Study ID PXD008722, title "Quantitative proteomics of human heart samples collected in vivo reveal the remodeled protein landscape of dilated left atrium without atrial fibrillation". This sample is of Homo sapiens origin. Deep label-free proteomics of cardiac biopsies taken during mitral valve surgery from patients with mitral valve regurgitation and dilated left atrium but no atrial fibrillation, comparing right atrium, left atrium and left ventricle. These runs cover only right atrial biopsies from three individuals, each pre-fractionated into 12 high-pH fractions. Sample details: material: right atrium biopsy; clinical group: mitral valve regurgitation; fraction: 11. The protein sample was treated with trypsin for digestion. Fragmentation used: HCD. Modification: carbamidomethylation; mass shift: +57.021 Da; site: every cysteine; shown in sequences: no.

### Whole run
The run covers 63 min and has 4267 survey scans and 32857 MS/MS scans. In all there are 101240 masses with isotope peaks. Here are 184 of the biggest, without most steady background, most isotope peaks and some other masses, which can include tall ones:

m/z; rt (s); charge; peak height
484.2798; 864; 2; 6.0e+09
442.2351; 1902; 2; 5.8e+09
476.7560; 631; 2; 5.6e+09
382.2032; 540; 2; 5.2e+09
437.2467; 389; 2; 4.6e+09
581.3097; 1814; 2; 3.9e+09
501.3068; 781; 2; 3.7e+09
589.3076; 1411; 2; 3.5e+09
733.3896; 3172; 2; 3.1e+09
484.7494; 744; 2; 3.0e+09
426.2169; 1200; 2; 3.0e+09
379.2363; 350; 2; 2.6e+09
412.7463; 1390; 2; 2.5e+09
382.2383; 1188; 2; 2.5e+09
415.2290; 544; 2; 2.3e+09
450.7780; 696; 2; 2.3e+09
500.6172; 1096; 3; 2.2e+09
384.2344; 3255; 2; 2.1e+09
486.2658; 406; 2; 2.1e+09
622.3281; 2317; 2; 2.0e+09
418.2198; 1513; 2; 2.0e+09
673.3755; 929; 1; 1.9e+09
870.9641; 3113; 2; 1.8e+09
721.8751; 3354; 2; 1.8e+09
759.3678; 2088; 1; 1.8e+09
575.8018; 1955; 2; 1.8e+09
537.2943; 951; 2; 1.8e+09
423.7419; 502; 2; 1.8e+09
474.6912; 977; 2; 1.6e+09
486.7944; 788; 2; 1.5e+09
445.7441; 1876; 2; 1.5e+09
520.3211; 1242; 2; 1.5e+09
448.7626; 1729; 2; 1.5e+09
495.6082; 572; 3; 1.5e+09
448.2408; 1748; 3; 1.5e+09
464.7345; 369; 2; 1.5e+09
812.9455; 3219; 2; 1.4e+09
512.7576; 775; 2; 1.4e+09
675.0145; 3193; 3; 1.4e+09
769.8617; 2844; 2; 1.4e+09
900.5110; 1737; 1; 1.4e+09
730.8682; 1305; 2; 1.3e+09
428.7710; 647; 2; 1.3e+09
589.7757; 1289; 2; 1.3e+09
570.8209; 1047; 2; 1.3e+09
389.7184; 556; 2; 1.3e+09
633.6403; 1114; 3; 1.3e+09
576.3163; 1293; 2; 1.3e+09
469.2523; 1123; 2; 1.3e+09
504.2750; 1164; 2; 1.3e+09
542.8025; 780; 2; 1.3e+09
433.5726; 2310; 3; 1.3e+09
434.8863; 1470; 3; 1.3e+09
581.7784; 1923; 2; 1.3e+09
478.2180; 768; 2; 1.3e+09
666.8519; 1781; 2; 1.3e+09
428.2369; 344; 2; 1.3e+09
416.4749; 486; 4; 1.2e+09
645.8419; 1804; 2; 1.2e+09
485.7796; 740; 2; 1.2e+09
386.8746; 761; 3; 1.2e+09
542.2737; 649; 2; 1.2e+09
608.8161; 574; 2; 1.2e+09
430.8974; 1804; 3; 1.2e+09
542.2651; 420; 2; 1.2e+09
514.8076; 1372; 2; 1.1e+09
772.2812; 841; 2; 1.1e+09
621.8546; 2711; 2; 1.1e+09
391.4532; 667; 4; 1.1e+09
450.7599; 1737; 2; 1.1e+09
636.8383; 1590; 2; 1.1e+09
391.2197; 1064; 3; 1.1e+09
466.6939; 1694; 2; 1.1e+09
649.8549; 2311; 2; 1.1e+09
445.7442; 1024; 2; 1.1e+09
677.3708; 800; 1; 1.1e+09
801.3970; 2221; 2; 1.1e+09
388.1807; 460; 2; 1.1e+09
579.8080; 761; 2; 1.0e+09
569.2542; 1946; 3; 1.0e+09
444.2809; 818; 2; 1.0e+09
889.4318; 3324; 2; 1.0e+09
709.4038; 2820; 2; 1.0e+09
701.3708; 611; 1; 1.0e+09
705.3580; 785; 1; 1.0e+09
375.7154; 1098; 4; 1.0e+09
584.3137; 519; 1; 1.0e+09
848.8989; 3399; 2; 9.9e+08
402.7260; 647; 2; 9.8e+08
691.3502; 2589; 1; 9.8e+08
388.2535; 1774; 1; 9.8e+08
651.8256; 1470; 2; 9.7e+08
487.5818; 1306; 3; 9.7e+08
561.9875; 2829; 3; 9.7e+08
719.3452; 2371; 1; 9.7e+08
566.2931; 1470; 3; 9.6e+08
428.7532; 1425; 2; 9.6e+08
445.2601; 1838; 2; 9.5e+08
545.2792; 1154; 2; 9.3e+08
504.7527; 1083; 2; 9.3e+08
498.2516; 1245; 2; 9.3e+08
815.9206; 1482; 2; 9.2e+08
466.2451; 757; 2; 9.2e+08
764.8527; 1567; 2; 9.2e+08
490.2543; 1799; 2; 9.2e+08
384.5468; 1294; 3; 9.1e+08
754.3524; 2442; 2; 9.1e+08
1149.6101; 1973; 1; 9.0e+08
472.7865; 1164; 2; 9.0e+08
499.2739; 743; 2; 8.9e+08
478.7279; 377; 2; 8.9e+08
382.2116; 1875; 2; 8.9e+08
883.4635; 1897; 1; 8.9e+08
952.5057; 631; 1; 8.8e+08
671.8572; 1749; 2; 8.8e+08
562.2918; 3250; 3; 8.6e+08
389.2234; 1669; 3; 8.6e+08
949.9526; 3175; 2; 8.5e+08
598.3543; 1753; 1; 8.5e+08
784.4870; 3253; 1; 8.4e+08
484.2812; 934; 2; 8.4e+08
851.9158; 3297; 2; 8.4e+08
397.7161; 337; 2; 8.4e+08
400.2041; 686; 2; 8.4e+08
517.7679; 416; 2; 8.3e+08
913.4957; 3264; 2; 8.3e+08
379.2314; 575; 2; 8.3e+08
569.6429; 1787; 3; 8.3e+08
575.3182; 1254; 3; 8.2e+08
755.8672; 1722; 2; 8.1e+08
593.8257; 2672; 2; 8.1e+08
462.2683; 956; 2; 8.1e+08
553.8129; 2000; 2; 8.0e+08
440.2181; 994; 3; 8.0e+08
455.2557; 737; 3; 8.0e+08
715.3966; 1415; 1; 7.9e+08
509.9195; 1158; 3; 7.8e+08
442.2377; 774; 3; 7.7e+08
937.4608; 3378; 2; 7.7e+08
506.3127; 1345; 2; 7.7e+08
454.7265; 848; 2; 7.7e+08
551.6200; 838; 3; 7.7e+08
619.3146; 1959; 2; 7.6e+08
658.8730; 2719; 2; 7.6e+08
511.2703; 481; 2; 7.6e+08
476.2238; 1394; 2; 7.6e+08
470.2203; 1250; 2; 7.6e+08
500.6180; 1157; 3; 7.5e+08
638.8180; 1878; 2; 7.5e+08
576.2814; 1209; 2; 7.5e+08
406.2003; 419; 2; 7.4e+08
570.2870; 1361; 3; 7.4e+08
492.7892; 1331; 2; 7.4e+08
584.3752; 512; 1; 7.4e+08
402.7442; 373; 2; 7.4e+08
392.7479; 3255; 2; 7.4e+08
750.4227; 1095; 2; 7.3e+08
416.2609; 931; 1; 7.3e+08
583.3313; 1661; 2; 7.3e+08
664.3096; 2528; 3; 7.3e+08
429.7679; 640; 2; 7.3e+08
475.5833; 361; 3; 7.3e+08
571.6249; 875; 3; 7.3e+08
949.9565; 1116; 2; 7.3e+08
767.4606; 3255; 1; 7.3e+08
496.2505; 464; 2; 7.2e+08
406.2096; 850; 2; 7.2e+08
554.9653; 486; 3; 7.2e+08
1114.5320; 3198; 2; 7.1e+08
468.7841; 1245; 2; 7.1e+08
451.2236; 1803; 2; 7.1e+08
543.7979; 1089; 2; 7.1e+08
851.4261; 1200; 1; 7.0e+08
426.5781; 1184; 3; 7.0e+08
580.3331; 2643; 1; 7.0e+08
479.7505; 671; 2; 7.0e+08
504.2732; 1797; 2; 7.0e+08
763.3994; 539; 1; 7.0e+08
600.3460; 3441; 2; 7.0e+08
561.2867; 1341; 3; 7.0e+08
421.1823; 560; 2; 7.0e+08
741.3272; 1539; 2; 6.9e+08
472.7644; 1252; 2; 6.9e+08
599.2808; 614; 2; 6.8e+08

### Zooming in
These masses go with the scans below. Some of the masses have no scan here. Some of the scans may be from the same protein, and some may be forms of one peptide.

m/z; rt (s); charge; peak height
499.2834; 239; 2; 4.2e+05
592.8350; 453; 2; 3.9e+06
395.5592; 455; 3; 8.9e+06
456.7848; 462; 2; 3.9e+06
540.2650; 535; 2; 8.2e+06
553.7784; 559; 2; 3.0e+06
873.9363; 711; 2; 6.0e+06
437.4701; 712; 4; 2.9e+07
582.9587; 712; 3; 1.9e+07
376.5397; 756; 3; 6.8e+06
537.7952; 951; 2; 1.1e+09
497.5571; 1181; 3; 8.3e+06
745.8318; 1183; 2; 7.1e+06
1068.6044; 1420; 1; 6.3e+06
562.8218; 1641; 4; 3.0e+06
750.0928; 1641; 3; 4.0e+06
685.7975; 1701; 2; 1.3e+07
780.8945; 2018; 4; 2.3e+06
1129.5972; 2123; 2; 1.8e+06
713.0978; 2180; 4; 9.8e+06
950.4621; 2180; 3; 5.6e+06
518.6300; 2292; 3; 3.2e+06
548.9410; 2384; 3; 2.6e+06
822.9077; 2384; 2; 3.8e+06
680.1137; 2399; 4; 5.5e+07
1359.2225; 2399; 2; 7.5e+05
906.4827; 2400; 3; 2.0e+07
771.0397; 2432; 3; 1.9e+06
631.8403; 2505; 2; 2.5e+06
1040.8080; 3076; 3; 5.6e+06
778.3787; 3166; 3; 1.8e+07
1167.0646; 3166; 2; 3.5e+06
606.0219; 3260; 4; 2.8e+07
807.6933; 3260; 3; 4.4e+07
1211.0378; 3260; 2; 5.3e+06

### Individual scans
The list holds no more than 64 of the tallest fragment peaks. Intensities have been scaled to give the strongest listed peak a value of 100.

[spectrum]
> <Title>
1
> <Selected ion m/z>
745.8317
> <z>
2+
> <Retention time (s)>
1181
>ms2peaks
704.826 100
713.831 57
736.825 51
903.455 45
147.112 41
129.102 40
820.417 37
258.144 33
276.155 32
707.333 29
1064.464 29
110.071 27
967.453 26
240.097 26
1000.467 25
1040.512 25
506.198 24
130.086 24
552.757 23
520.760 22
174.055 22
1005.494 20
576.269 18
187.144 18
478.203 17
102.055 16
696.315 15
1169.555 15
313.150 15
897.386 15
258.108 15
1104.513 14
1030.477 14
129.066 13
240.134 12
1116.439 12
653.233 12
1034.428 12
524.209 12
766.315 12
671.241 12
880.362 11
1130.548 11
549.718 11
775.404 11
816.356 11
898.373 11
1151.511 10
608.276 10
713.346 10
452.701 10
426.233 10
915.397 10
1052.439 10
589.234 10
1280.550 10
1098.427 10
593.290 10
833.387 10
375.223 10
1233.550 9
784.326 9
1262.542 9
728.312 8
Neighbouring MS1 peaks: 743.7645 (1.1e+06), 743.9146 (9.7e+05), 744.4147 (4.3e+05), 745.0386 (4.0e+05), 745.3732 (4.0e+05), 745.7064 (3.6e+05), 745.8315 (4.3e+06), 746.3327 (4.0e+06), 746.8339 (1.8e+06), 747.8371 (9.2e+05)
Fragment assignments:
y1 +K	147.112
y2 +E	276.155
y3 +V	375.223
y4 +W(diox)	593.290
y5 +N	707.333
y6 +I	820.417
y7 +M(ox)	967.453
y8 +H	1104.513
y8 2+	552.757
y9 +E	1233.550
b2 +EQ	258.108
b4 +EH	524.209
b5 +M(ox)	671.241
b6 +I	784.326
b7 +N	898.373
b8 +W(diox)	1116.439
y1-H2O	129.102
y1-NH3	130.086
y2-H2O	258.144
y4-NH3	576.269
y7-CH4SO	903.455
y8-CH4SO	1040.512
y8-CH4SO 2+	520.760
y9-CH4SO	1169.555
y9-H2O 2+	608.276
b2-H2O	240.097
b4-H2O	506.198
b5-H2O	653.233
b6-H2O	766.315
b7-H2O	880.362
b8-CH4SO	1052.439
b8-H2O	1098.427
b8-H2O 2+	549.718
b9-CH4SO	1151.511
b10-CH4SO	1280.550
a1	102.055
prec-CH4SO 2+	713.831
prec-H2O 2+	736.825
H immonium	110.071
Plausible peptides:
1. EQEHM(ox)INW(diox)VEK | 90%

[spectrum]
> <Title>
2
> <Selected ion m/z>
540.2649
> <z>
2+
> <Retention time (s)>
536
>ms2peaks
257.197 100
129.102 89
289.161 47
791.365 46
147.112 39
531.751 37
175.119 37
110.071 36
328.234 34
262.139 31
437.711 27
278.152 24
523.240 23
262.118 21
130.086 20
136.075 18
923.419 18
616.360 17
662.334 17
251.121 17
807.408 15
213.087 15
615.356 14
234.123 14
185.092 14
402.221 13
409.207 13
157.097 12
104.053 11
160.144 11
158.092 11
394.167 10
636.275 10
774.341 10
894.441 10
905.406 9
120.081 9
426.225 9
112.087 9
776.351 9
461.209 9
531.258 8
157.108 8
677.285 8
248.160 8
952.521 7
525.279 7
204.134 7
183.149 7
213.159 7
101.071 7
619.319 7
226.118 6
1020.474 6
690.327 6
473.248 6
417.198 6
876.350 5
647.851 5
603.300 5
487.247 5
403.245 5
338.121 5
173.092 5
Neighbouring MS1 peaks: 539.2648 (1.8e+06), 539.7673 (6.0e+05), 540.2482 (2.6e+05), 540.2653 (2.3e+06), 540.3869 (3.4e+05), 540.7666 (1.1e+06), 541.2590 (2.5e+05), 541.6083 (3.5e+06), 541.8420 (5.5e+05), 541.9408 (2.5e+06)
Fragment assignments:
y1 +R	175.119
y3 +GG	289.161
y5 +GD	461.209
y7 +SE	677.285
y8 +V	776.351
y9 +F	923.419
b3 +RFV	403.245
b5 +SE	619.319
b7 +GD	791.365
b9 +GG	905.406
y1-H2O	157.108
y1-NH3	158.092
b4-NH3	473.248
b7-NH3	774.341
prec-H2O 2+	531.258
prec-NH3 2+	531.751
R-NH3 immonium	112.087
F immonium	120.081
Plausible peptides:
1. RFVSEGDGGR | 99%

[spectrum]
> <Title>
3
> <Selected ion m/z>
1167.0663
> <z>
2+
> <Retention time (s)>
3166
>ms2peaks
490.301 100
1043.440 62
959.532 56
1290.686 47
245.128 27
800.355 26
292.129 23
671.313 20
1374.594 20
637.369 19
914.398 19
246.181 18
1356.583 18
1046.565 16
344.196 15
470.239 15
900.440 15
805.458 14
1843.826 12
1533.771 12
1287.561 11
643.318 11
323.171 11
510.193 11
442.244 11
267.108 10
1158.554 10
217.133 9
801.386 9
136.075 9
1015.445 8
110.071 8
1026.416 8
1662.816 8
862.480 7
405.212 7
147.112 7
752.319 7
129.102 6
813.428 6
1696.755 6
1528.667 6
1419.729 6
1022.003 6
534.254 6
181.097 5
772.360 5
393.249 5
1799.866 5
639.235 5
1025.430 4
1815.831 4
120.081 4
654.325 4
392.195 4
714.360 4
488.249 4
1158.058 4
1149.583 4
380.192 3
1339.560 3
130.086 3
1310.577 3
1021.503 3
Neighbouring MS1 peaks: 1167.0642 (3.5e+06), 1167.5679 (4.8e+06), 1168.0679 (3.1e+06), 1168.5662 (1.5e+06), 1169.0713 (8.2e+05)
Fragment assignments:
y1 +K	147.112
y2 +V	246.181
y3 +F	393.249
y4 +P	490.301
y5 +F	637.369
y7 +PA	805.458
y8 +G	862.480
y9 +P	959.532
y10 +S	1046.565
y12 +PF	1290.686
y13 +E	1419.729
y14 +N	1533.771
y15 +E	1662.816
y16 +H	1799.866
y16 2+	900.440
y18 2+ +LE	1021.503
b2 +YQ	292.129
b3 +L	405.212
b4 +E	534.254
b5 +H	671.313
b6 +E	800.355
b7 +N	914.398
b8 +E	1043.440
b10 +PF	1287.561
b11 +S	1374.594
b13 +PG	1528.667
b15 +PA	1696.755
b16 +F	1843.826
y1-H2O	129.102
y1-NH3	130.086
b8-H2O	1025.430
b8-NH3	1026.416
b11-H2O	1356.583
a5	643.318
a6	772.360
a8	1015.445
a16	1815.831
prec-H2O 2+	1158.058
prec-NH3 2+	1158.554
internal PF-CO	217.133
internal PF	245.128
internal EH	267.108
internal PGPA	323.171
internal PFV	344.196
internal LEH	380.192
internal FPF	392.195
internal PGPAF	470.239
internal EHEN	510.193
H immonium	110.071
F immonium	120.081
Y immonium	136.075
y18 2+ 13C	1022.003
Plausible peptides:
1. YQLEHENEPFSPGPAFPFVK | 99%

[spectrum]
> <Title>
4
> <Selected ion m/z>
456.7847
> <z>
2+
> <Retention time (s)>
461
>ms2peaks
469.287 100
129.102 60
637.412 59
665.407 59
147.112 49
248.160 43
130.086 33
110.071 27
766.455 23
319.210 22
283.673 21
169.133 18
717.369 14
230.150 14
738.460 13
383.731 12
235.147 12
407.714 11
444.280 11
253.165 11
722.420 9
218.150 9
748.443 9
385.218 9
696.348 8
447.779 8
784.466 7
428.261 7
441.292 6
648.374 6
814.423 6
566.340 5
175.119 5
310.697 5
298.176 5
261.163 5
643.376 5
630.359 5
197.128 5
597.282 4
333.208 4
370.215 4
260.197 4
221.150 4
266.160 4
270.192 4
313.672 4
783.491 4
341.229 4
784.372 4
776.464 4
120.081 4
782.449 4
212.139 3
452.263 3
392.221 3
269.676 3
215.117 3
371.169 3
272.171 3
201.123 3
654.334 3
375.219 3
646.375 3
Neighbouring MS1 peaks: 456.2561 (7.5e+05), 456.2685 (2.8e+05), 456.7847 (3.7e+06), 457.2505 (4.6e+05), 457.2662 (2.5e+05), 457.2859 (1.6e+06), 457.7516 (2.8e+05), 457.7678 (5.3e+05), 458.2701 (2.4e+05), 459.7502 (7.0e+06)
Fragment assignments:
y1 +K	147.112
y2 +T	248.160
y4 +PV	444.280
y6 +AQ	643.376
b2 +LR	270.192
b3 +A	341.229
b4 +Q	469.287
b4 2+	235.147
b5 +P	566.340
b5 2+	283.673
b6 +V	665.407
b6 2+	333.208
b7 +T	766.455
b7 2+	383.731
y1-H2O	129.102
y1-NH3	130.086
y2-H2O	230.150
y7-NH3	782.449
b2-NH3	253.165
b4-NH3	452.263
b7-H2O	748.443
b7-NH3 2+	375.219
a4	441.292
a6	637.412
a7	738.460
prec-H2O 2+	447.779
internal PV-CO	169.133
internal PV	197.128
internal VT	201.123
internal PVT	298.176
Plausible peptides:
1. LRAQPVTK | 99%

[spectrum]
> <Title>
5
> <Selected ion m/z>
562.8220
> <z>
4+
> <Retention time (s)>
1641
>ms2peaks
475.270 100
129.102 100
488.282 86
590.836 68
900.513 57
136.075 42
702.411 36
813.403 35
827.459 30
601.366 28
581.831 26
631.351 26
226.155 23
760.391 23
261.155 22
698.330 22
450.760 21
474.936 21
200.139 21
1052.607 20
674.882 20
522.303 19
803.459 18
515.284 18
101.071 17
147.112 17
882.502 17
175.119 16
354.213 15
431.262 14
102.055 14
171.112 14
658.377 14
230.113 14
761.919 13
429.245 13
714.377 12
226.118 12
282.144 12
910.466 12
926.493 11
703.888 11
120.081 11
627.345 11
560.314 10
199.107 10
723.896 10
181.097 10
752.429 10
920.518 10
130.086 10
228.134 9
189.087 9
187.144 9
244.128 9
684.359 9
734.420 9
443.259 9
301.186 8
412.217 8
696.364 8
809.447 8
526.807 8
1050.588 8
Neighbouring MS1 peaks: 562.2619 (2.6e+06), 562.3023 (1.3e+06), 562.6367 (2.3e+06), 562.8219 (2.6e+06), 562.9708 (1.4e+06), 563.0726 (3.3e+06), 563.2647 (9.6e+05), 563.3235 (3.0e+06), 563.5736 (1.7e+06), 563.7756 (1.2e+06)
Fragment assignments:
y1 +K	147.112
y2 +N	261.155
y4 +GL	431.262
y5 +G	488.282
y6 +I	601.366
y7 +T	702.411
y8 +T	803.459
y9 +P	900.513
y9 2+	450.760
b2 +AK	200.139
b3 +T	301.186
b4 +Q	429.245
b6 +PT	627.345
b7 +S	714.377
b8 +L	827.459
b10 +PK	1052.607
b10 2+	526.807
b11 2+ +Q	590.836
b13 2+ +PA	674.882
y1-H2O	129.102
y1-NH3	130.086
y2-NH3	244.128
y9-H2O	882.502
y11-H2O	1050.588
b4-NH3	412.217
b7-H2O	696.364
b8-H2O	809.447
b11-H2O 2+	581.831
internal IG	171.112
internal PT-H2O	181.097
internal TS	189.087
internal PT	199.107
internal QP	226.118
internal PK	226.155
internal LN	228.134
internal TQ	230.113
internal PKQ	354.213
internal PKQPA	522.303
Q immonium	101.071
Plausible peptides:
1. AKTQPTSLPKQPAPTTIGGLNK | 99%

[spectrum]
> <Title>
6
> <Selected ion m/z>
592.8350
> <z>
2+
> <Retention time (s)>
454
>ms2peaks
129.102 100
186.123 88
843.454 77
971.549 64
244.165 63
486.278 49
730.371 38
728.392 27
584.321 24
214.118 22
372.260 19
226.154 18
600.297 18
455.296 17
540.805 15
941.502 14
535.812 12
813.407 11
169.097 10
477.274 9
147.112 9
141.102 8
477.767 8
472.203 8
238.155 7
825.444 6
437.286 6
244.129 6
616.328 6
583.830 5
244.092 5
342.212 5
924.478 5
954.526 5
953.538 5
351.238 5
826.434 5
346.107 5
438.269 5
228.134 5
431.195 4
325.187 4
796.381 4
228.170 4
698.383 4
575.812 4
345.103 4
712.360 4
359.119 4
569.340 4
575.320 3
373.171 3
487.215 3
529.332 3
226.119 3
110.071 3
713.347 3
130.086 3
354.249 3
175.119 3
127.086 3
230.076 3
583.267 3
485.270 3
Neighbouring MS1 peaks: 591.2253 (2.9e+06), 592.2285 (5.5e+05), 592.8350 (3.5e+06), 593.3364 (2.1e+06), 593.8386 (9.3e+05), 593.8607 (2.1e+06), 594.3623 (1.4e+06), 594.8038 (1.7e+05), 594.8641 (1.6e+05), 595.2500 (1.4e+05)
Fragment assignments:
y1 +K	147.112
y2 +P	244.165
y3 +K	372.260
y5 +ED	616.328
y6 +N	730.371
y7 +L	843.454
y8 +K	971.549
y8 2+	486.278
y9 2+ +V	535.812
b2 +NV	214.118
b3 +K	342.212
b4 +L	455.296
b5 +N	569.340
b6 +E	698.383
b7 +D	813.407
b8 +K	941.502
y1-H2O	129.102
y1-NH3	130.086
y2-H2O	226.154
y3-H2O	354.249
y6-H2O	712.360
y6-NH3	713.347
y7-H2O	825.444
y7-NH3	826.434
y8-H2O	953.538
y8-NH3	954.526
y8-H2O 2+	477.274
y8-NH3 2+	477.767
b3-NH3	325.187
b4-H2O	437.286
b4-NH3	438.269
b7-NH3	796.381
b8-NH3	924.478
a2	186.123
prec-H2O 2+	583.830
prec-NH3 2+	584.321
internal LN	228.134
internal VK	228.170
internal NE	244.092
internal DK	244.129
internal NED	359.119
internal EDK	373.171
internal LNED	472.203
internal KLNE	485.270
internal NEDK	487.215
Plausible peptides:
1. NVKLNEDKPK | 99%

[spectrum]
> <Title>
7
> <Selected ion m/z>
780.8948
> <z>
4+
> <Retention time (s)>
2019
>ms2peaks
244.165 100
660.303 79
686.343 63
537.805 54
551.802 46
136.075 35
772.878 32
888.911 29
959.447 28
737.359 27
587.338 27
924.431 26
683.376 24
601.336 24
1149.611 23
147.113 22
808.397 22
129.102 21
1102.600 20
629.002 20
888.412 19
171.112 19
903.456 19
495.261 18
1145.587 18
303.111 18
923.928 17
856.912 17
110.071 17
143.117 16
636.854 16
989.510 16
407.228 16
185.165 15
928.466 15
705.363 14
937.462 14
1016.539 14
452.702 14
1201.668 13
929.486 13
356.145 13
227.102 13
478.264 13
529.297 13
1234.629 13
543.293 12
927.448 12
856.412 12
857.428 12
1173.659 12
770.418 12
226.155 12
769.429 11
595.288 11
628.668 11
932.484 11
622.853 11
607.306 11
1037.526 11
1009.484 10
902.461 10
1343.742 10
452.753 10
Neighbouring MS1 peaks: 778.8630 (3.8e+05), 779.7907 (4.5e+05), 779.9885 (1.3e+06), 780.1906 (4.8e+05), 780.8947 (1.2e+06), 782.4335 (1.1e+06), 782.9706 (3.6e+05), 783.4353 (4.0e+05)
Fragment assignments:
y1 +K	147.113
y2 +P	244.165
y3 +Y	407.228
y4 +A	478.264
y5 +E	607.306
y9	1037.526
y14 2+	737.359
y15 2+ +A	772.878
y16 2+ +A	808.397
y17 2+ +C	888.412
y18 2+ +A	923.928
y19 2+ +A	959.447
b7	769.429
b8 +Y	932.484
b9 +G	989.510
b9 2+	495.261
b10 +L	1102.600
b10 2+	551.802
b11 +V	1201.668
b11 2+	601.336
b12 2+ +A	636.854
b13 +A	1343.742
y1-H2O	129.102
y2-H2O	226.155
y14-CH4SO 2+	705.363
y17-CH4SO 2+	856.412
y19-CH4SO 2+	927.448
b10-NH3 2+	543.293
internal GL-CO	143.117
internal GL	171.112
internal AAC	303.111
H immonium	110.071
Y immonium	136.075
y17-CH4SO 2+ 13C	856.912
y17 2+ 13C	888.911
y18 2+ 13C	924.431
Plausible peptides:
1. LRKEGGQYGLVAACAAGGQGHAM(ox)IVEAYPK picked at isotope +2 | 99%

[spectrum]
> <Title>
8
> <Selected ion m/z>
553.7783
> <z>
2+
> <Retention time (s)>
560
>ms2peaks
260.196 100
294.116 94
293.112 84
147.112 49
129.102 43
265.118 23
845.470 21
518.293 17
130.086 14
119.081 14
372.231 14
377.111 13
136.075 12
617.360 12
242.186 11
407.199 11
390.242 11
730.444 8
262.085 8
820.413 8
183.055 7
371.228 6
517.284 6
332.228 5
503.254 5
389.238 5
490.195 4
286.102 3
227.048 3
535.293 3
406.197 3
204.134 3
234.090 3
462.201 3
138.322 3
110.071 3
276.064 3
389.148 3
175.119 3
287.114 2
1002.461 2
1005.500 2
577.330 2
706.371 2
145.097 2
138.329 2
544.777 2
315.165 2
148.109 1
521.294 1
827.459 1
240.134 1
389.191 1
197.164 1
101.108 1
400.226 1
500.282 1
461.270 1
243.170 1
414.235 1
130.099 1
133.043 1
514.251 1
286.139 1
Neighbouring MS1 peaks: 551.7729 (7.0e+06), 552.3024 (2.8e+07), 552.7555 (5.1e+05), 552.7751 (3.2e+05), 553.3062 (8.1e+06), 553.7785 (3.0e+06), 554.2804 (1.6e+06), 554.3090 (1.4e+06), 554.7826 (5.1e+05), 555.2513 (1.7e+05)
Fragment assignments:
y1 +K	147.112
y2 +G	204.134
y3 +K	332.228
y4 +E	461.270
y5 +G	518.293
y6 +V	617.360
y7 +L	730.444
y8 +D	845.470
y9 +C	1005.500
y9 2+	503.254
b2 +TC	262.085
b3 +D	377.111
b4 +L	490.195
y1-H2O	129.102
y1-NH3	130.086
y5-H2O	500.282
y8-H2O	827.459
y8-H2O 2+	414.235
a2	234.090
a4	462.201
prec-H2O 2+	544.777
internal VGE	286.139
internal GEK	315.165
internal CDL	389.148
K immonium	101.108
C(cam) immonium	133.043
Plausible peptides:
1. TCDLVGEKGK | 99%

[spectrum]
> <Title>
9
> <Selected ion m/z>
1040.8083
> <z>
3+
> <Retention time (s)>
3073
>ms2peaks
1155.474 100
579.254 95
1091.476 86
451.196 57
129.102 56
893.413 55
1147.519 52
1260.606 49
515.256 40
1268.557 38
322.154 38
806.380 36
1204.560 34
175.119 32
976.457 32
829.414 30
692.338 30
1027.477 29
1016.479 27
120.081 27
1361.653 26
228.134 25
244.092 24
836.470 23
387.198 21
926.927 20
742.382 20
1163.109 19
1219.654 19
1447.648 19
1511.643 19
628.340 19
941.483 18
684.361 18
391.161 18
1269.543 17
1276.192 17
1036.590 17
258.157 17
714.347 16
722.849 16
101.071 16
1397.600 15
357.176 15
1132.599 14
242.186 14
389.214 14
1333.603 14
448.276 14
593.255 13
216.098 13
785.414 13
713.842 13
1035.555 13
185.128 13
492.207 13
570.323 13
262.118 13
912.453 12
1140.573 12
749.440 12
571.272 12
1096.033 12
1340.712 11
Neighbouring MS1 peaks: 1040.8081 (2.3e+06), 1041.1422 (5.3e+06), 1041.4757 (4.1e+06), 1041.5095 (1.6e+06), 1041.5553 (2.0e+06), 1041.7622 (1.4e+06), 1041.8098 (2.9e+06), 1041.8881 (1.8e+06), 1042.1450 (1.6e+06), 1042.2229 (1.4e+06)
Fragment assignments:
y1 +R	175.119
y2 +M(ox)	322.154
y3 +E	451.196
y4 +Q	579.254
y5 +I	692.338
y6 +N	806.380
y7 +S	893.413
y9 +DM(ox)	1155.474
y10 +I	1268.557
y11 +E	1397.600
y12 +N	1511.643
b2 +LK	242.186
b5 +EAQ	570.323
b6 +N	684.361
b7 +T	785.414
b9 +CA	1016.479
b10 +M	1147.519
b11 +L	1260.606
b12 +T	1361.653
b16 2+	926.927
y2-CH4SO	258.157
y3-CH4SO	387.198
y4-CH4SO	515.256
y5-CH4SO	628.340
y6-CH4SO	742.382
y7-CH4SO	829.414
y9-CH4SO	1091.476
y10-CH4SO	1204.560
y11-CH4SO	1333.603
y12-CH4SO	1447.648
b13-H2O 2+	722.849
internal NT	216.098
internal NI	228.134
internal NE	244.092
internal FN	262.118
internal NEI	357.176
internal FNE	391.161
internal TFNE	492.207
Q immonium	101.071
F immonium	120.081
Plausible peptides:
1. LKEAQNTCAMLTTFNEIDM(ox)SNIQEM(ox)R | 99%

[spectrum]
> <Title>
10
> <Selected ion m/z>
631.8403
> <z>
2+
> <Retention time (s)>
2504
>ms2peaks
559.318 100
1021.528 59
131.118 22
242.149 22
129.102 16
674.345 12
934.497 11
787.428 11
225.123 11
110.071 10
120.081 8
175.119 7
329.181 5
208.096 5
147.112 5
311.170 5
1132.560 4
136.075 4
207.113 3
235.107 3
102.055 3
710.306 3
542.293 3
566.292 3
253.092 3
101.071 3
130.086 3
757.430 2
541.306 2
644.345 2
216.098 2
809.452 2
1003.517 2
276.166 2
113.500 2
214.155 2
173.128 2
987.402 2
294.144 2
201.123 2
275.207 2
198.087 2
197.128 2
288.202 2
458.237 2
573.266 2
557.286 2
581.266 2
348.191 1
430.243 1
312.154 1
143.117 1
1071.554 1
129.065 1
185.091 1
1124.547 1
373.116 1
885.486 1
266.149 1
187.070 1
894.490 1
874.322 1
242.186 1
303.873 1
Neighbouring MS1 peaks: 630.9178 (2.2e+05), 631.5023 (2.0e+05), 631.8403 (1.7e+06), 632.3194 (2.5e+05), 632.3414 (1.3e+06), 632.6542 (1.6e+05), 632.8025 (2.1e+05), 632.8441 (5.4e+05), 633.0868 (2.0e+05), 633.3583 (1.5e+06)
Fragment assignments:
y1 +R	175.119
y2 +T	276.166
y5 +PSV	559.318
y6 +D	674.345
y7 +L	787.428
y8 +F	934.497
y9 +S	1021.528
b2 +LQ	242.149
b3 +S	329.181
y5-H2O	541.306
y5-NH3	542.293
y9-H2O	1003.517
y10-NH3	1132.560
y10-H2O 2+	566.292
b2-NH3	225.123
b3-H2O	311.170
b3-NH3	312.154
b4-H2O	458.237
a2	214.155
internal VT-CO	173.128
internal PS	185.091
internal QS-H2O	198.087
internal VT	201.123
internal SF-CO	207.113
internal QS	216.098
internal SF	235.107
internal SFL	348.191
Q immonium	101.071
F immonium	120.081
Plausible peptides:
1. LQSFLDPSVTR | 99%

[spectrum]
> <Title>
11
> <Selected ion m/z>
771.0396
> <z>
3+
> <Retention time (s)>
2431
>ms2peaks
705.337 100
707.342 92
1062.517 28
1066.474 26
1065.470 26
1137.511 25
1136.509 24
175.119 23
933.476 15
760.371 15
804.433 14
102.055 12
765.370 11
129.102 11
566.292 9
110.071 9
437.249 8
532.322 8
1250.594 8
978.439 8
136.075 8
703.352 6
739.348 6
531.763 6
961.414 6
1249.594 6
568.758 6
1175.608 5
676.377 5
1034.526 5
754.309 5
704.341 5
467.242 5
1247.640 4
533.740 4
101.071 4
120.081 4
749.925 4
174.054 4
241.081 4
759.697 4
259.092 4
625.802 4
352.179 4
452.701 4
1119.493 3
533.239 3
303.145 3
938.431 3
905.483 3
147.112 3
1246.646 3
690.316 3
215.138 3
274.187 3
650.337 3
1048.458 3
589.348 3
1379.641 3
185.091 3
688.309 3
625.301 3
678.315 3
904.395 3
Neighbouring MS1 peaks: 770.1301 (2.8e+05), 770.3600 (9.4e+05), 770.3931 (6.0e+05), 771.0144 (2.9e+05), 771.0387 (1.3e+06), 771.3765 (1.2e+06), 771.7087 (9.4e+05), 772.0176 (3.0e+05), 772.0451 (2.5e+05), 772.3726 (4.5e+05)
Fragment assignments:
y1 +R	175.119
y2 +V	274.187
y3 +Y	437.249
y4 +E	566.292
y5 +H	703.352
y5 2+	352.179
y6 +G	760.371
y7 +W(diox)	978.439
y8 +S	1065.470
y8 2+	533.239
y9 +A	1136.509
y9 2+	568.758
y10 +L	1249.594
y10 2+	625.301
b4	532.322
b5 +G	589.348
b6 +S	676.377
b7 +Q	804.433
b8 +E	933.476
b8 2+	467.242
b9 +E	1062.517
b9 2+	531.763
b10 +L	1175.608
b11 +A	1246.646
y7-NH3	961.414
y9-NH3	1119.493
b2-NH3	303.145
a8	905.483
a9	1034.526
prec-NH3 3+	765.370
internal EE-H2O	241.081
internal EE	259.092
Q immonium	101.071
E immonium	102.055
H immonium	110.071
Y immonium	136.075
y8 2+ 13C	533.740
y10 2+ 13C	625.802
y8 13C	1066.474
y9 13C	1137.511
b11 13C	1247.640
y10 13C	1250.594
Plausible peptides:
1. YRLVGSQEELASW(diox)GHEYVR | 90%

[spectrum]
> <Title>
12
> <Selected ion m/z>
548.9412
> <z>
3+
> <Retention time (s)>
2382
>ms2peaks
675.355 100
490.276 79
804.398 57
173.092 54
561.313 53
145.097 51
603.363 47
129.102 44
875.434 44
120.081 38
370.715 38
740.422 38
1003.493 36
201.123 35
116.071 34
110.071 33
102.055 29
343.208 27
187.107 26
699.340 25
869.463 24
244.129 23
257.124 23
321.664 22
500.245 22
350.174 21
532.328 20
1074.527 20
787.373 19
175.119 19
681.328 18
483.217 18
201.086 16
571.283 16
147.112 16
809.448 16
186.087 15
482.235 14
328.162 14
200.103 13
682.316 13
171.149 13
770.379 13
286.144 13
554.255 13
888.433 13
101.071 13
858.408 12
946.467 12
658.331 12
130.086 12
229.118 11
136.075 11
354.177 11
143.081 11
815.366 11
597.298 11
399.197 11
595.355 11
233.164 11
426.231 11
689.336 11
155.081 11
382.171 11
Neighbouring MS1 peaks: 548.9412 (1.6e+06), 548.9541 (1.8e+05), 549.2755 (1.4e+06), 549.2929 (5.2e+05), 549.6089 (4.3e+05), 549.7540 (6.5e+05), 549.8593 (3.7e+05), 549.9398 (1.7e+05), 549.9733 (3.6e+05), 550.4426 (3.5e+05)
Fragment assignments:
y1 +P	116.071
y2 +A	187.107
y3 +R	343.208
y4 +F	490.276
y5 +A	561.313
y6 +N	675.355
y7 +E	804.398
y8 +A	875.434
y9 +A	946.467
y10 +G	1003.493
y11 +A	1074.527
b2 +TA	173.092
b3 +A	244.129
b6 +ANA	500.245
b7 +A	571.283
b9 +AG	699.340
b10 +A	770.379
y6-NH3	658.331
y7-NH3	787.373
y8-NH3	858.408
b2-H2O	155.081
b6-H2O	482.235
b6-NH3	483.217
b7-NH3	554.255
b9-H2O	681.328
b9-NH3	682.316
a2	145.097
internal AA	143.081
internal AN	186.087
internal AAG	200.103
internal AE	201.086
internal AAN	257.124
internal AAAN	328.162
E immonium	102.055
F immonium	120.081
Plausible peptides:
1. TAAANAAAGAAENAFRAP | 99%

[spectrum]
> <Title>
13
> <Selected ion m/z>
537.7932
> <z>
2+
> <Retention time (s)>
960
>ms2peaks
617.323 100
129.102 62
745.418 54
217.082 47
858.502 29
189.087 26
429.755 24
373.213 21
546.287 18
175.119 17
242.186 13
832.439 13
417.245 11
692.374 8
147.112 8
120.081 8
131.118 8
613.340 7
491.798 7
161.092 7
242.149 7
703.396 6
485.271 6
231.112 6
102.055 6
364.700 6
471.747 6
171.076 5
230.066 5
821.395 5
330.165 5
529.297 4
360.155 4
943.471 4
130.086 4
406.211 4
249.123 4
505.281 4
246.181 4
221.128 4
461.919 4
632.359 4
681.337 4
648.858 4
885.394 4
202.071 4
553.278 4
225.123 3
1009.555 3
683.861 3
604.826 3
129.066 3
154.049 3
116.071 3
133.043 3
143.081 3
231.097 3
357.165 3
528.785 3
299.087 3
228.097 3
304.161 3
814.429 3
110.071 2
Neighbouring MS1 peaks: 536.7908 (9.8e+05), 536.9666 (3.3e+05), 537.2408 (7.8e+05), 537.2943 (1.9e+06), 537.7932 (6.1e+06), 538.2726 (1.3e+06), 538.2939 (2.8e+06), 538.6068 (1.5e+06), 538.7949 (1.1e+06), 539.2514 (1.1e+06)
Fragment assignments:
y1 +R	175.119
y2 +E	304.161
y3 +L	417.245
y4 +E	546.287
y5 +A	617.323
y6 +K	745.418
y6 2+	373.213
y7 +L	858.502
y7 2+	429.755
b2 +SE	217.082
b3 +L	330.165
b5 +KA	529.297
y6-NH3 2+	364.700
y8-H2O 2+	485.271
a2	189.087
prec-H2O 2+	528.785
internal LK	242.186
E immonium	102.055
Plausible peptides:
1. SELKAELER | 99%

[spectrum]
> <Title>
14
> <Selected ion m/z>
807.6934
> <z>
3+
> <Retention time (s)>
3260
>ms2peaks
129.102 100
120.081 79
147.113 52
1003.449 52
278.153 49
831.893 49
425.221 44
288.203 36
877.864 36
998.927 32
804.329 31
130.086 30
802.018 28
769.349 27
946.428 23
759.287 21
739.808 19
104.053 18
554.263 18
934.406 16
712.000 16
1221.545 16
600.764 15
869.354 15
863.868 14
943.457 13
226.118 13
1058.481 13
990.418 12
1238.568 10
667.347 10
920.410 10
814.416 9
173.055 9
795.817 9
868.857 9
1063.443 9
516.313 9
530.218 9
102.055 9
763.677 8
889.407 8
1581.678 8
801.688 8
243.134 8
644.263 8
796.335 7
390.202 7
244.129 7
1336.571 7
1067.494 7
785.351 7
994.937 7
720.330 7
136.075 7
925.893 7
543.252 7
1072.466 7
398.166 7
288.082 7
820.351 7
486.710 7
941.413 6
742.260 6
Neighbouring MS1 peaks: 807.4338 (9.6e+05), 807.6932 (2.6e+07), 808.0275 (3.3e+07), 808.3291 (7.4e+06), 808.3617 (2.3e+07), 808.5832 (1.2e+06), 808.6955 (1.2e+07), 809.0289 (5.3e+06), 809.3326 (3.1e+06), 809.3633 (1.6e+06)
Fragment assignments:
y1 +K	147.113
y2 +M	278.153
y3 +F	425.221
y4 +E	554.263
y5 +L	667.347
y6 +F	814.416
y7 +E	943.457
y8 +D	1058.481
y9 +Y	1221.545
y10 +D	1336.571
y13 2+ +GRI	831.893
y14 2+ +D	889.407
y15 2+ +N	946.428
y16 2+ +N	1003.449
y17 2+ +K	1067.494
y17 3+	712.000
y19 3+ +GD	769.349
b2 +DG	173.055
b3 +D	288.082
b5 +KN	530.218
b6 +N	644.263
b7 +D	759.287
b9 2+ +GR	486.710
b10 2+ +I	543.252
b11 2+ +D	600.764
b13 2+ +YD	739.808
b14 2+ +E	804.329
b15 2+ +F	877.864
b16 2+ +L	934.406
b17 2+ +E	998.927
b18 2+ +F	1072.466
y1-H2O	129.102
y1-NH3	130.086
y16-NH3 2+	994.937
b4-H2O	398.166
b7-NH3	742.260
b14-NH3 2+	795.817
b15-H2O 2+	868.857
b15-NH3 2+	869.354
b16-NH3 2+	925.893
b17-NH3 2+	990.418
prec-H2O 3+	801.688
prec-NH3 3+	802.018
internal LE	243.134
internal DK	244.129
internal EFL	390.202
E immonium	102.055
M immonium	104.053
F immonium	120.081
Y immonium	136.075
Plausible peptides:
1. DGDKNNDGRIDYDEFLEFMK | 99%

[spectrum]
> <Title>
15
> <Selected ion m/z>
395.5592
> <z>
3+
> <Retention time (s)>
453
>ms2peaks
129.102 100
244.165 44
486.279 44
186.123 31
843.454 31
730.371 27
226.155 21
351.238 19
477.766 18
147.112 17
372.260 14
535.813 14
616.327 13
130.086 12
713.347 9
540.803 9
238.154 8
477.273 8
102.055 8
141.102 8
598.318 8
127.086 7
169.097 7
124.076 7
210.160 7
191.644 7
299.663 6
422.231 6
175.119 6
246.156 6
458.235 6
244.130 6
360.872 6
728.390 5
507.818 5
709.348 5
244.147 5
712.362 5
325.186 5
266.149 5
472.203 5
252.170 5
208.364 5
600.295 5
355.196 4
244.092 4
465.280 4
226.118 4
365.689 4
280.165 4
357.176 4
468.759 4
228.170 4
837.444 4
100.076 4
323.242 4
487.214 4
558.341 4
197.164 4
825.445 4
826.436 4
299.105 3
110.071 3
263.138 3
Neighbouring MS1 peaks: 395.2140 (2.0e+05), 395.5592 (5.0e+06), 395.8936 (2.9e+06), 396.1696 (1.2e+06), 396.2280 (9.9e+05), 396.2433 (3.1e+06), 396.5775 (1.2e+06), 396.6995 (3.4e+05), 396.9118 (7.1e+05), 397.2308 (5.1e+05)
The same neutral mass as scan 6, at another charge and at about the same time. The peaks in common include that scan's y1, y2, y3, y5, y6, y7, y8 2+ and y9 2+.
Fragment assignments:
y1 +K	147.112
y2 +P	244.165
y3 +K	372.260
y4 2+ +D	244.147
y5 +E	616.327
y6 +N	730.371
y6 2+	365.689
y7 +L	843.454
y7 2+	422.231
y8 2+ +K	486.279
y9 2+ +V	535.813
y1-H2O	129.102
y1-NH3	130.086
y2-H2O	226.155
y5-H2O	598.318
y5-H2O 2+	299.663
y6-H2O	712.362
y6-NH3	713.347
y6-NH3 2+	357.176
y7-H2O	825.445
y7-NH3	826.436
y8-H2O 2+	477.273
y8-NH3 2+	477.766
b3-NH3	325.186
a2	186.123
internal VK	228.170
internal NE	244.092
internal DK	244.130
internal LNED	472.203
internal NEDK	487.214
E immonium	102.055
Plausible peptides:
1. NVKLNEDKPK | 99%

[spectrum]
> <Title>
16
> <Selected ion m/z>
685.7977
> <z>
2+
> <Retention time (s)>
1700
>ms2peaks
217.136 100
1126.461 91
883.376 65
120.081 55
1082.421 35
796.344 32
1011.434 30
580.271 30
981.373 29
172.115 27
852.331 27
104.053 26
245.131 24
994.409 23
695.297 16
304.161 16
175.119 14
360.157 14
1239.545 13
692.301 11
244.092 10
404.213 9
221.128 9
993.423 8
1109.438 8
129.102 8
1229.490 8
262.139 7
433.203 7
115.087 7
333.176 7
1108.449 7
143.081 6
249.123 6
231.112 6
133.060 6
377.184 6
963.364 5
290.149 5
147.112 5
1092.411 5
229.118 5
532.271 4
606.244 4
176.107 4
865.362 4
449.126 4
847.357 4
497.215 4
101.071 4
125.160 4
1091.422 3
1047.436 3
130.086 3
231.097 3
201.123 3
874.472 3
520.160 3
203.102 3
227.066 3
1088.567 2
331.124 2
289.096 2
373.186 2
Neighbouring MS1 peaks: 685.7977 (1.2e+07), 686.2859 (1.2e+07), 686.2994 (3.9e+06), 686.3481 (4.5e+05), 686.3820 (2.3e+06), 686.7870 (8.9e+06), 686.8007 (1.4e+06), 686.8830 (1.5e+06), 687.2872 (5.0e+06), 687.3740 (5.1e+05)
Fragment assignments:
y1 +R	175.119
y2 +E	304.161
y3 +E	433.203
y4 +F	580.271
y5 +D	695.297
y6 +T	796.344
y7 +S	883.376
y8 +Q	1011.434
y9 +D	1126.461
y10 +L	1239.545
b2 +ML	245.131
b3 +D	360.157
y7-H2O	865.362
y8-H2O	993.423
y8-NH3	994.409
y8-H2O 2+	497.215
y9-H2O	1108.449
y9-NH3	1109.438
a2	217.136
internal LD-CO	201.123
internal LD	229.118
internal DQ	244.092
internal DQS	331.124
Q immonium	101.071
M immonium	104.053
F immonium	120.081
Plausible peptides:
1. MLDQSTDFEER | 99%

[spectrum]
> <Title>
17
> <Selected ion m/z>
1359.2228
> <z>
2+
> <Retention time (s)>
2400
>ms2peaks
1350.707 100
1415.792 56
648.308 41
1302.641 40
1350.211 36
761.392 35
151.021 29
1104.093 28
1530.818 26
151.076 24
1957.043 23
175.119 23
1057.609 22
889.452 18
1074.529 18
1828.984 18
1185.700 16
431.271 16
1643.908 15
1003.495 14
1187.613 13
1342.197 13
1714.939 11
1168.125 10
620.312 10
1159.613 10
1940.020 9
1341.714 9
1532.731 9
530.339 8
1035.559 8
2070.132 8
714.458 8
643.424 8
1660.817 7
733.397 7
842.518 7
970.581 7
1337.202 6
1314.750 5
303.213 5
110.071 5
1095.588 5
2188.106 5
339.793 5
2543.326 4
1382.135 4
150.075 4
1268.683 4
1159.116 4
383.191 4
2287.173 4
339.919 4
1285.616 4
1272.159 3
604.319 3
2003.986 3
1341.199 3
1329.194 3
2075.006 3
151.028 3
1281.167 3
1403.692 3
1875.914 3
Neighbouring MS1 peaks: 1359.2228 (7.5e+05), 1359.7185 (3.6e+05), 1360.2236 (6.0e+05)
Fragment assignments:
y1 +R	175.119
y2 +K	303.213
y3 +Q	431.271
y4 +V	530.339
y5 +L	643.424
y6 +A	714.458
y7 +Q	842.518
y8 +Q	970.581
y9 +S	1057.609
y10 +K	1185.700
y11 +E	1314.750
y12 +T	1415.792
y13 +D	1530.818
y14 +I	1643.908
y15 +A	1714.939
y16 +N	1828.984
y17 +Q	1957.043
y18 +I	2070.132
y18 2+	1035.559
y19 2+ +H	1104.093
y20 2+ +Q	1168.125
b4	383.191
b6 +QH	648.308
b7 +I	761.392
b8 +Q	889.452
b9 +N	1003.495
b10 +A	1074.529
b11 +I	1187.613
b12 +D	1302.641
b13 +T	1403.692
b14 +E	1532.731
b15 +K	1660.817
b17 +SQ	1875.914
b18 +Q	2003.986
b19 +A	2075.006
b20 +L	2188.106
b21 +V	2287.173
b23 +QK	2543.326
b23 2+	1272.159
y17-NH3	1940.020
y19-NH3 2+	1095.588
y20-H2O 2+	1159.116
y20-NH3 2+	1159.613
b12-NH3	1285.616
a6	620.312
a7	733.397
prec-H2O 2+	1350.211
prec-NH3 2+	1350.707
H immonium	110.071
Plausible peptides:
1. (pyro)-QASIQHIQNAIDTEKSQQALVQKR | 99%

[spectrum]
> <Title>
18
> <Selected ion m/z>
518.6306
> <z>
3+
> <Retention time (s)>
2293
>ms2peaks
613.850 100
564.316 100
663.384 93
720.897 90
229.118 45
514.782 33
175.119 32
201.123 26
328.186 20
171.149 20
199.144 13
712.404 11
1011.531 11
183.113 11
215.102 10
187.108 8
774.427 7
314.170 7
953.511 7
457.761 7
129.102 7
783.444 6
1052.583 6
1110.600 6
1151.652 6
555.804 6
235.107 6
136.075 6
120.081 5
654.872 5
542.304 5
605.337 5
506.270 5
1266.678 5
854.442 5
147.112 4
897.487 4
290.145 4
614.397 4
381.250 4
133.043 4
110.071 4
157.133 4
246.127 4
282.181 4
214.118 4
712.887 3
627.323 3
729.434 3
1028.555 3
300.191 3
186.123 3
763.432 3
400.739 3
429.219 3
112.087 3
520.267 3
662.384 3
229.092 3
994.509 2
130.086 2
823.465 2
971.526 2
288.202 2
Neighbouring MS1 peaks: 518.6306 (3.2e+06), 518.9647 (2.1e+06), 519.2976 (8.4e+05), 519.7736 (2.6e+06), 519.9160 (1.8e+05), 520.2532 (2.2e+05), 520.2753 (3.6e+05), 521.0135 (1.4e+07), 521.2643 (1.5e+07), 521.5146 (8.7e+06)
Fragment assignments:
y1 +R	175.119
y2 +D	290.145
y6	729.434
y7 2+ +A	400.739
y8 2+ +N	457.761
y9 +N	1028.555
y9 2+	514.782
y10 2+ +V	564.316
y11 2+ +V	613.850
y12 2+ +V	663.384
y13 2+ +D	720.897
b2 +ID	229.118
b3 +V	328.186
y3-NH3	429.219
y4-NH3	542.304
y6-NH3	712.404
y7-NH3	783.444
y8-NH3	897.487
y9-NH3	1011.531
y9-NH3 2+	506.270
y10-NH3	1110.600
y10-NH3 2+	555.804
y11-NH3 2+	605.337
y12-NH3 2+	654.872
a2	201.123
a3	300.191
internal VV-CO	171.149
internal VN-CO	186.123
internal DV-CO	187.108
internal VV	199.144
internal VN	214.118
internal DV	215.102
internal NN	229.092
internal DVV	314.170
R-NH3 immonium	112.087
Plausible peptides:
1. IDVVVNNAGILRDR | 99%

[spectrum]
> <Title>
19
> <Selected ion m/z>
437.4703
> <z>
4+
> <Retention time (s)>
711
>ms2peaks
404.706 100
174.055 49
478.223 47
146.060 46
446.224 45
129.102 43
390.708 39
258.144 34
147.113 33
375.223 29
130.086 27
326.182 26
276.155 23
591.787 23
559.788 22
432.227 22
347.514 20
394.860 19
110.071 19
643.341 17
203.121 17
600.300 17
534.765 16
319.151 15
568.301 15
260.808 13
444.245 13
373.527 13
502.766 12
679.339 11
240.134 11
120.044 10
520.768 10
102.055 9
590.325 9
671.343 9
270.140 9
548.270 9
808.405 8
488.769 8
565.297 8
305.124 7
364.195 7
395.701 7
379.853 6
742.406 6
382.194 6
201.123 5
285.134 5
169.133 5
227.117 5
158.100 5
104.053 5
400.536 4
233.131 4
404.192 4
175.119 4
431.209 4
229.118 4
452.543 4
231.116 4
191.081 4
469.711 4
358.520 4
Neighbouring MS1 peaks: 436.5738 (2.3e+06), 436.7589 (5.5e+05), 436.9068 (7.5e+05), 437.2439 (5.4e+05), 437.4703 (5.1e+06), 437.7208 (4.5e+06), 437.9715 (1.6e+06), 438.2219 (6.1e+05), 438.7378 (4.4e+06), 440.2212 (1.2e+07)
Against scan 1, the neutral mass is about 256.20 Da heavier. Recurring here: that scan's y1, y2 and y3.
Fragment assignments:
y1 +K	147.113
y2 +E	276.155
y3 +V	375.223
y4 +W(kyn)	565.297
y5 +N	679.339
b5	671.343
b6 +H	808.405
b6 2+	404.706
b6 3+	270.140
b7 2+ +M(ox)	478.223
b7 3+	319.151
b8 2+ +I	534.765
b9 2+ +N	591.787
b9 3+	394.860
y1-H2O	129.102
y1-NH3	130.086
y2-H2O	258.144
y4-NH3	548.270
b6-H2O 2+	395.701
b7-NH3 2+	469.711
internal VE-CO	201.123
internal VE	229.118
internal NW(kyn)	305.124
internal NW(kyn)V	404.192
E immonium	102.055
M immonium	104.053
H immonium	110.071
Plausible peptides:
1. RKEQEHM(ox)INW(kyn)VEK | 90%

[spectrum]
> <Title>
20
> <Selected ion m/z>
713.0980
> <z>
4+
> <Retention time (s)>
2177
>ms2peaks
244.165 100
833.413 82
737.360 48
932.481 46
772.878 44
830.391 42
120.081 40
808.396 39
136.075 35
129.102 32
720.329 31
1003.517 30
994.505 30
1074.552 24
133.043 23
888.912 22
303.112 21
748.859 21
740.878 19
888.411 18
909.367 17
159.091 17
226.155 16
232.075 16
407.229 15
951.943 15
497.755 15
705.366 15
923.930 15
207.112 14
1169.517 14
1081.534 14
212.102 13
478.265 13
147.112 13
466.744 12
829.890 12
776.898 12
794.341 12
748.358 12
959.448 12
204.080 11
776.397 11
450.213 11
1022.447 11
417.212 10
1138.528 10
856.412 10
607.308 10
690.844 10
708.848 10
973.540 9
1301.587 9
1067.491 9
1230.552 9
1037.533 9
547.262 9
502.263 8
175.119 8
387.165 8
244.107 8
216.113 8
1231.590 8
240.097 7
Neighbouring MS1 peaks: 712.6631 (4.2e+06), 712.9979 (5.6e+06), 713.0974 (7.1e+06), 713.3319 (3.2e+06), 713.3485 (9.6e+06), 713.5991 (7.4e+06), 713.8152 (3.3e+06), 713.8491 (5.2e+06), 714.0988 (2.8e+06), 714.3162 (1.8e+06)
Fragment assignments:
y1 +K	147.112
y2 +P	244.165
y3 +Y	407.229
y4 +A	478.265
y5 +E	607.308
y9	1037.533
y13 2+	708.848
y14 2+ +G	737.360
y15 2+ +A	772.878
y16 2+ +A	808.396
y17 2+ +C	888.411
y18 2+ +A	923.930
y19 2+ +A	959.448
b7	720.329
b8 +L	833.413
b8 2+	417.212
b9 +V	932.481
b9 2+	466.744
b10 +A	1003.517
b10 2+	502.263
b11 +A	1074.552
b23 3+	748.358
y1-H2O	129.102
y2-H2O	226.155
y15-CH4SO 2+	740.878
y16-CH4SO 2+	776.397
y17-CH4SO 2+	856.412
internal AC-CO	204.080
internal AC	232.075
internal AAC	303.112
C(cam) immonium	133.043
Y immonium	136.075
y16-CH4SO 2+ 13C	776.898
y17 2+ 13C	888.912
Plausible peptides:
1. KEGGQYGLVAACAAGGQGHAM(ox)IVEAYPK | 99%

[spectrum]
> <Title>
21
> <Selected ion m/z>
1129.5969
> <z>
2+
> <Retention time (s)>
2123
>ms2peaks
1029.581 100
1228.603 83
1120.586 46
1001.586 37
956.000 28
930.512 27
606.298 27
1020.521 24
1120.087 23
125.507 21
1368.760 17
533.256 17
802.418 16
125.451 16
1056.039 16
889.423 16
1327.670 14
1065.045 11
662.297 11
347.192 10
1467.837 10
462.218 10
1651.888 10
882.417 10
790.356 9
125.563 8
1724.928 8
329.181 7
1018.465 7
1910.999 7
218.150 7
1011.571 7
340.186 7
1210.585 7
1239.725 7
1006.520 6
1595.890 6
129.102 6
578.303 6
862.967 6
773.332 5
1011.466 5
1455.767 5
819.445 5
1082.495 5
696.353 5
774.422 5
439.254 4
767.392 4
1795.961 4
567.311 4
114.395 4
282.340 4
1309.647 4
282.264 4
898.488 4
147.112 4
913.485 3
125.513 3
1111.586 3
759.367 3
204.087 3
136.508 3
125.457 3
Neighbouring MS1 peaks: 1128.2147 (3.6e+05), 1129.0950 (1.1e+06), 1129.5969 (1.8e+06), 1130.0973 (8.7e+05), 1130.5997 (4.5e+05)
Fragment assignments:
y1 +K	147.112
y2 +A	218.150
y3 +E	347.192
y4 +D	462.218
y5 +A	533.256
y6 +E	662.297
y7 +Q	790.356
y8 +V	889.423
y9 +E	1018.465
y11 +PL	1228.603
y12 +V	1327.670
y13 +K	1455.767
y15 +PV	1651.888
b6	606.298
b8 +PV	802.418
b9 +K	930.512
b10 +V	1029.581
b12 +PL	1239.725
b13 +E	1368.760
b14 +V	1467.837
b15 +Q	1595.890
b16 +E	1724.928
b16 2+	862.967
b17 +A	1795.961
b17 2+	898.488
b18 +D	1910.999
b18 2+	956.000
b19 2+ +E	1020.521
b20 2+ +A	1056.039
y1-H2O	129.102
y3-H2O	329.181
y7-NH3	773.332
y11-H2O	1210.585
y19-H2O 2+	1006.520
b9-NH3	913.485
b10-H2O	1011.571
a6	578.303
a8	774.422
a10	1001.586
prec-H2O 2+	1120.087
prec-NH3 2+	1120.586
internal PLE	340.186
internal VPLE	439.254
internal PLEVQ	567.311
internal PLEVQE	696.353
Plausible peptides:
1. RAASGYPVKVPLEVQEADEAK picked at isotope +1 | 99%

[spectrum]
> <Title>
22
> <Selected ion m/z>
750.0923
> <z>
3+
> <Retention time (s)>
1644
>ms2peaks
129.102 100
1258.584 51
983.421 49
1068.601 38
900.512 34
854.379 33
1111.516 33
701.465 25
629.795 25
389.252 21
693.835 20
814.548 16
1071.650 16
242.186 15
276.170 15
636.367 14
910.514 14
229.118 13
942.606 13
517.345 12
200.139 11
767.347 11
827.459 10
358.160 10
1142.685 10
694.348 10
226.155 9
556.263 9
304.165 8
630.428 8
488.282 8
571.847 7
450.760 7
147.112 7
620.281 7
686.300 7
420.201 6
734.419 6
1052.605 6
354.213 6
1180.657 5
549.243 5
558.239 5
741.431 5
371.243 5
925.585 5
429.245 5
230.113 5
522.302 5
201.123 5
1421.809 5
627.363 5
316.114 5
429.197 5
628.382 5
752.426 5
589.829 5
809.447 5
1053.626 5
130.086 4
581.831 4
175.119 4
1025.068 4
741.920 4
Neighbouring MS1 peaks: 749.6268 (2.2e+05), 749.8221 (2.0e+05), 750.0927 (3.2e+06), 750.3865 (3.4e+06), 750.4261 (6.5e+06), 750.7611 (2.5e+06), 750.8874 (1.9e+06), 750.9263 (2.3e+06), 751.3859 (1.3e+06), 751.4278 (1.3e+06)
The same neutral mass as scan 5, at another charge and at about the same time. The peaks in common include scan 5's b2, b4, b8, b10, y1, y5, y9 and y9 2+.
Fragment assignments:
y1 +K	147.112
y5	488.282
y9	900.512
y9 2+	450.760
y11 +PA	1068.601
y14 +PKQ	1421.809
y18 2+	910.514
y20 2+ +TQ	1025.068
b2 +AK	200.139
b4 +TQ	429.245
b8	827.459
b10 +PK	1052.605
b11 +Q	1180.657
y1-H2O	129.102
y1-NH3	130.086
y12-H2O 2+	589.829
b8-H2O	809.447
b11-H2O 2+	581.831
internal PKQ	354.213
internal PKQPA	522.302
Plausible peptides:
1. AKTQPTSLPKQPAPTTIGGLNK | 90%
Apparently also in the isolation window: LDEAEQLALKGGKK [z=2] - b2 229.118, b3 358.160, y4 389.252, b4 429.197, y5 517.345, b5 558.239, y6 630.428, b6 686.300, y7 701.465, y8 814.548, y9 942.606, y10 1071.650, y11 1142.685

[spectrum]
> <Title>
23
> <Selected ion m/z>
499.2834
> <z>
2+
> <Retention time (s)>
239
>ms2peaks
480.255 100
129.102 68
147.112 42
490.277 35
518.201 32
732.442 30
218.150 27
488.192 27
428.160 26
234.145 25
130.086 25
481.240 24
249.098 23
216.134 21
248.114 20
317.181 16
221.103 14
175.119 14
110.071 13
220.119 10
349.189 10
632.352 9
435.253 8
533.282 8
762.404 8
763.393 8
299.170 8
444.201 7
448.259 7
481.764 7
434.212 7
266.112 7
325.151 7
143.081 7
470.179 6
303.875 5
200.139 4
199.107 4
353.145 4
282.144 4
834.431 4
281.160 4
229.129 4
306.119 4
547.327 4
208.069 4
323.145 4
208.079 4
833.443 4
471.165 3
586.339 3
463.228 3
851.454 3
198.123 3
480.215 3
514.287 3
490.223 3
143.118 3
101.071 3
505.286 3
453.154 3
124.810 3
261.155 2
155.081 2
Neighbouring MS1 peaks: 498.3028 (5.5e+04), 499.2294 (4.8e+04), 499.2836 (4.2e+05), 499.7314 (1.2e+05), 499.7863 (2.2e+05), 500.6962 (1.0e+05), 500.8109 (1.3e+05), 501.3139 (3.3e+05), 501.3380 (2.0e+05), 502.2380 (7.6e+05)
Fragment assignments:
y1 +K	147.112
y2 +A	218.150
y3 +M	349.189
y4 +V	448.259
y5 +V	547.327
y7 +GK	732.442
y8 2+ +H	435.253
b3 +QHG	323.145
b8	851.454
y1-H2O	129.102
y1-NH3	130.086
y2-H2O	200.139
b2-H2O	248.114
b2-NH3	249.098
b3-NH3	306.119
b4-NH3	434.212
b5-NH3	533.282
b6-NH3	632.352
b7-H2O	762.404
b7-NH3	763.393
b8-H2O	833.443
b8-NH3	834.431
a1	101.071
prec-H2O 2+	490.277
H immonium	110.071
Plausible peptides:
1. QHGKVVMAK | 99%

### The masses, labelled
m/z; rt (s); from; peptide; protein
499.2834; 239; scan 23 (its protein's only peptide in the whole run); QHGKVVMAK; TXN2 (rests on one peptide)
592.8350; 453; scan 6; NVKLNEDKPK; FKBP3
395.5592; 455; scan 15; NVKLNEDKPK; FKBP3
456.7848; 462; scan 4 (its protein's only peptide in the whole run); LRAQPVTK; GIMAP8 (rests on one peptide)
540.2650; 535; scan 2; RFVSEGDGGR; PDCD4
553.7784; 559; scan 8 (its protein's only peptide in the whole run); TCDLVGEKGK; M6PR (rests on one peptide)
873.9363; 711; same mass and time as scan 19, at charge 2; RKEQEHM(ox)INW(kyn)VEK; ATP5PB
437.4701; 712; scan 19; RKEQEHM(ox)INW(kyn)VEK; ATP5PB
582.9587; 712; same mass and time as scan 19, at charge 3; RKEQEHM(ox)INW(kyn)VEK; ATP5PB
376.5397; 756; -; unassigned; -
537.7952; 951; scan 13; SELKAELER; DYNC1I2
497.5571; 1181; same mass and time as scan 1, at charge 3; EQEHM(ox)INW(diox)VEK; ATP5PB
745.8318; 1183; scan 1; EQEHM(ox)INW(diox)VEK; ATP5PB
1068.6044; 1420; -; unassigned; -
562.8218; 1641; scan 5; AKTQPTSLPKQPAPTTIGGLNK; MAP4
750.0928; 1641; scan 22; AKTQPTSLPKQPAPTTIGGLNK; MAP4
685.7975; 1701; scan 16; MLDQSTDFEER; SMTN
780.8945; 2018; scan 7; LRKEGGQYGLVAACAAGGQGHAM(ox)IVEAYPK picked at isotope +2; HADHB
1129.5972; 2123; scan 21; RAASGYPVKVPLEVQEADEAK picked at isotope +1; VARS1
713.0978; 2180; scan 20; KEGGQYGLVAACAAGGQGHAM(ox)IVEAYPK; HADHB
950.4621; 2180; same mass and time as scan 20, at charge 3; KEGGQYGLVAACAAGGQGHAM(ox)IVEAYPK; HADHB
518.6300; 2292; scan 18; IDVVVNNAGILRDR; HSD17B4
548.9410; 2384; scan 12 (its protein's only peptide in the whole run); TAAANAAAGAAENAFRAP; SCAMP3 (rests on one peptide)
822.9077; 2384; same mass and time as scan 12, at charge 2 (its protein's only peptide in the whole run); TAAANAAAGAAENAFRAP; SCAMP3 (rests on one peptide)
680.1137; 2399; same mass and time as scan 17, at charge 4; (pyro)-QASIQHIQNAIDTEKSQQALVQKR; ATP5PB
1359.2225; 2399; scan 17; (pyro)-QASIQHIQNAIDTEKSQQALVQKR; ATP5PB
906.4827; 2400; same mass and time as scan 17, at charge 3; (pyro)-QASIQHIQNAIDTEKSQQALVQKR; ATP5PB
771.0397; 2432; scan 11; YRLVGSQEELASW(diox)GHEYVR; PSMD2
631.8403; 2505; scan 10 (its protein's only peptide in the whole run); LQSFLDPSVTR; FMNL3 (rests on one peptide)
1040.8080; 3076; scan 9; LKEAQNTCAMLTTFNEIDM(ox)SNIQEM(ox)R; DLST
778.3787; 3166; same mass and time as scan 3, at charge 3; YQLEHENEPFSPGPAFPFVK; NT5C1A
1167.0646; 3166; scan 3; YQLEHENEPFSPGPAFPFVK; NT5C1A
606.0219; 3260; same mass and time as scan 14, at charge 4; DGDKNNDGRIDYDEFLEFMK; TNNC1
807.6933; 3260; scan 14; DGDKNNDGRIDYDEFLEFMK; TNNC1
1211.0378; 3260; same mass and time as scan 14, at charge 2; DGDKNNDGRIDYDEFLEFMK; TNNC1

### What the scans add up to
- Scans 1, 17 and 19: 3 peptides of ATP synthase peripheral stalk subunit b, mitochondrial (ATP5PB, P24539). These scans cover residues 140-163 and 209-221 of its 256 residues.
- Scans 7 and 20: 2 peptides of Trifunctional enzyme subunit beta, mitochondrial (HADHB, P55084). These scans cover residues 445-474 of its 474 residues.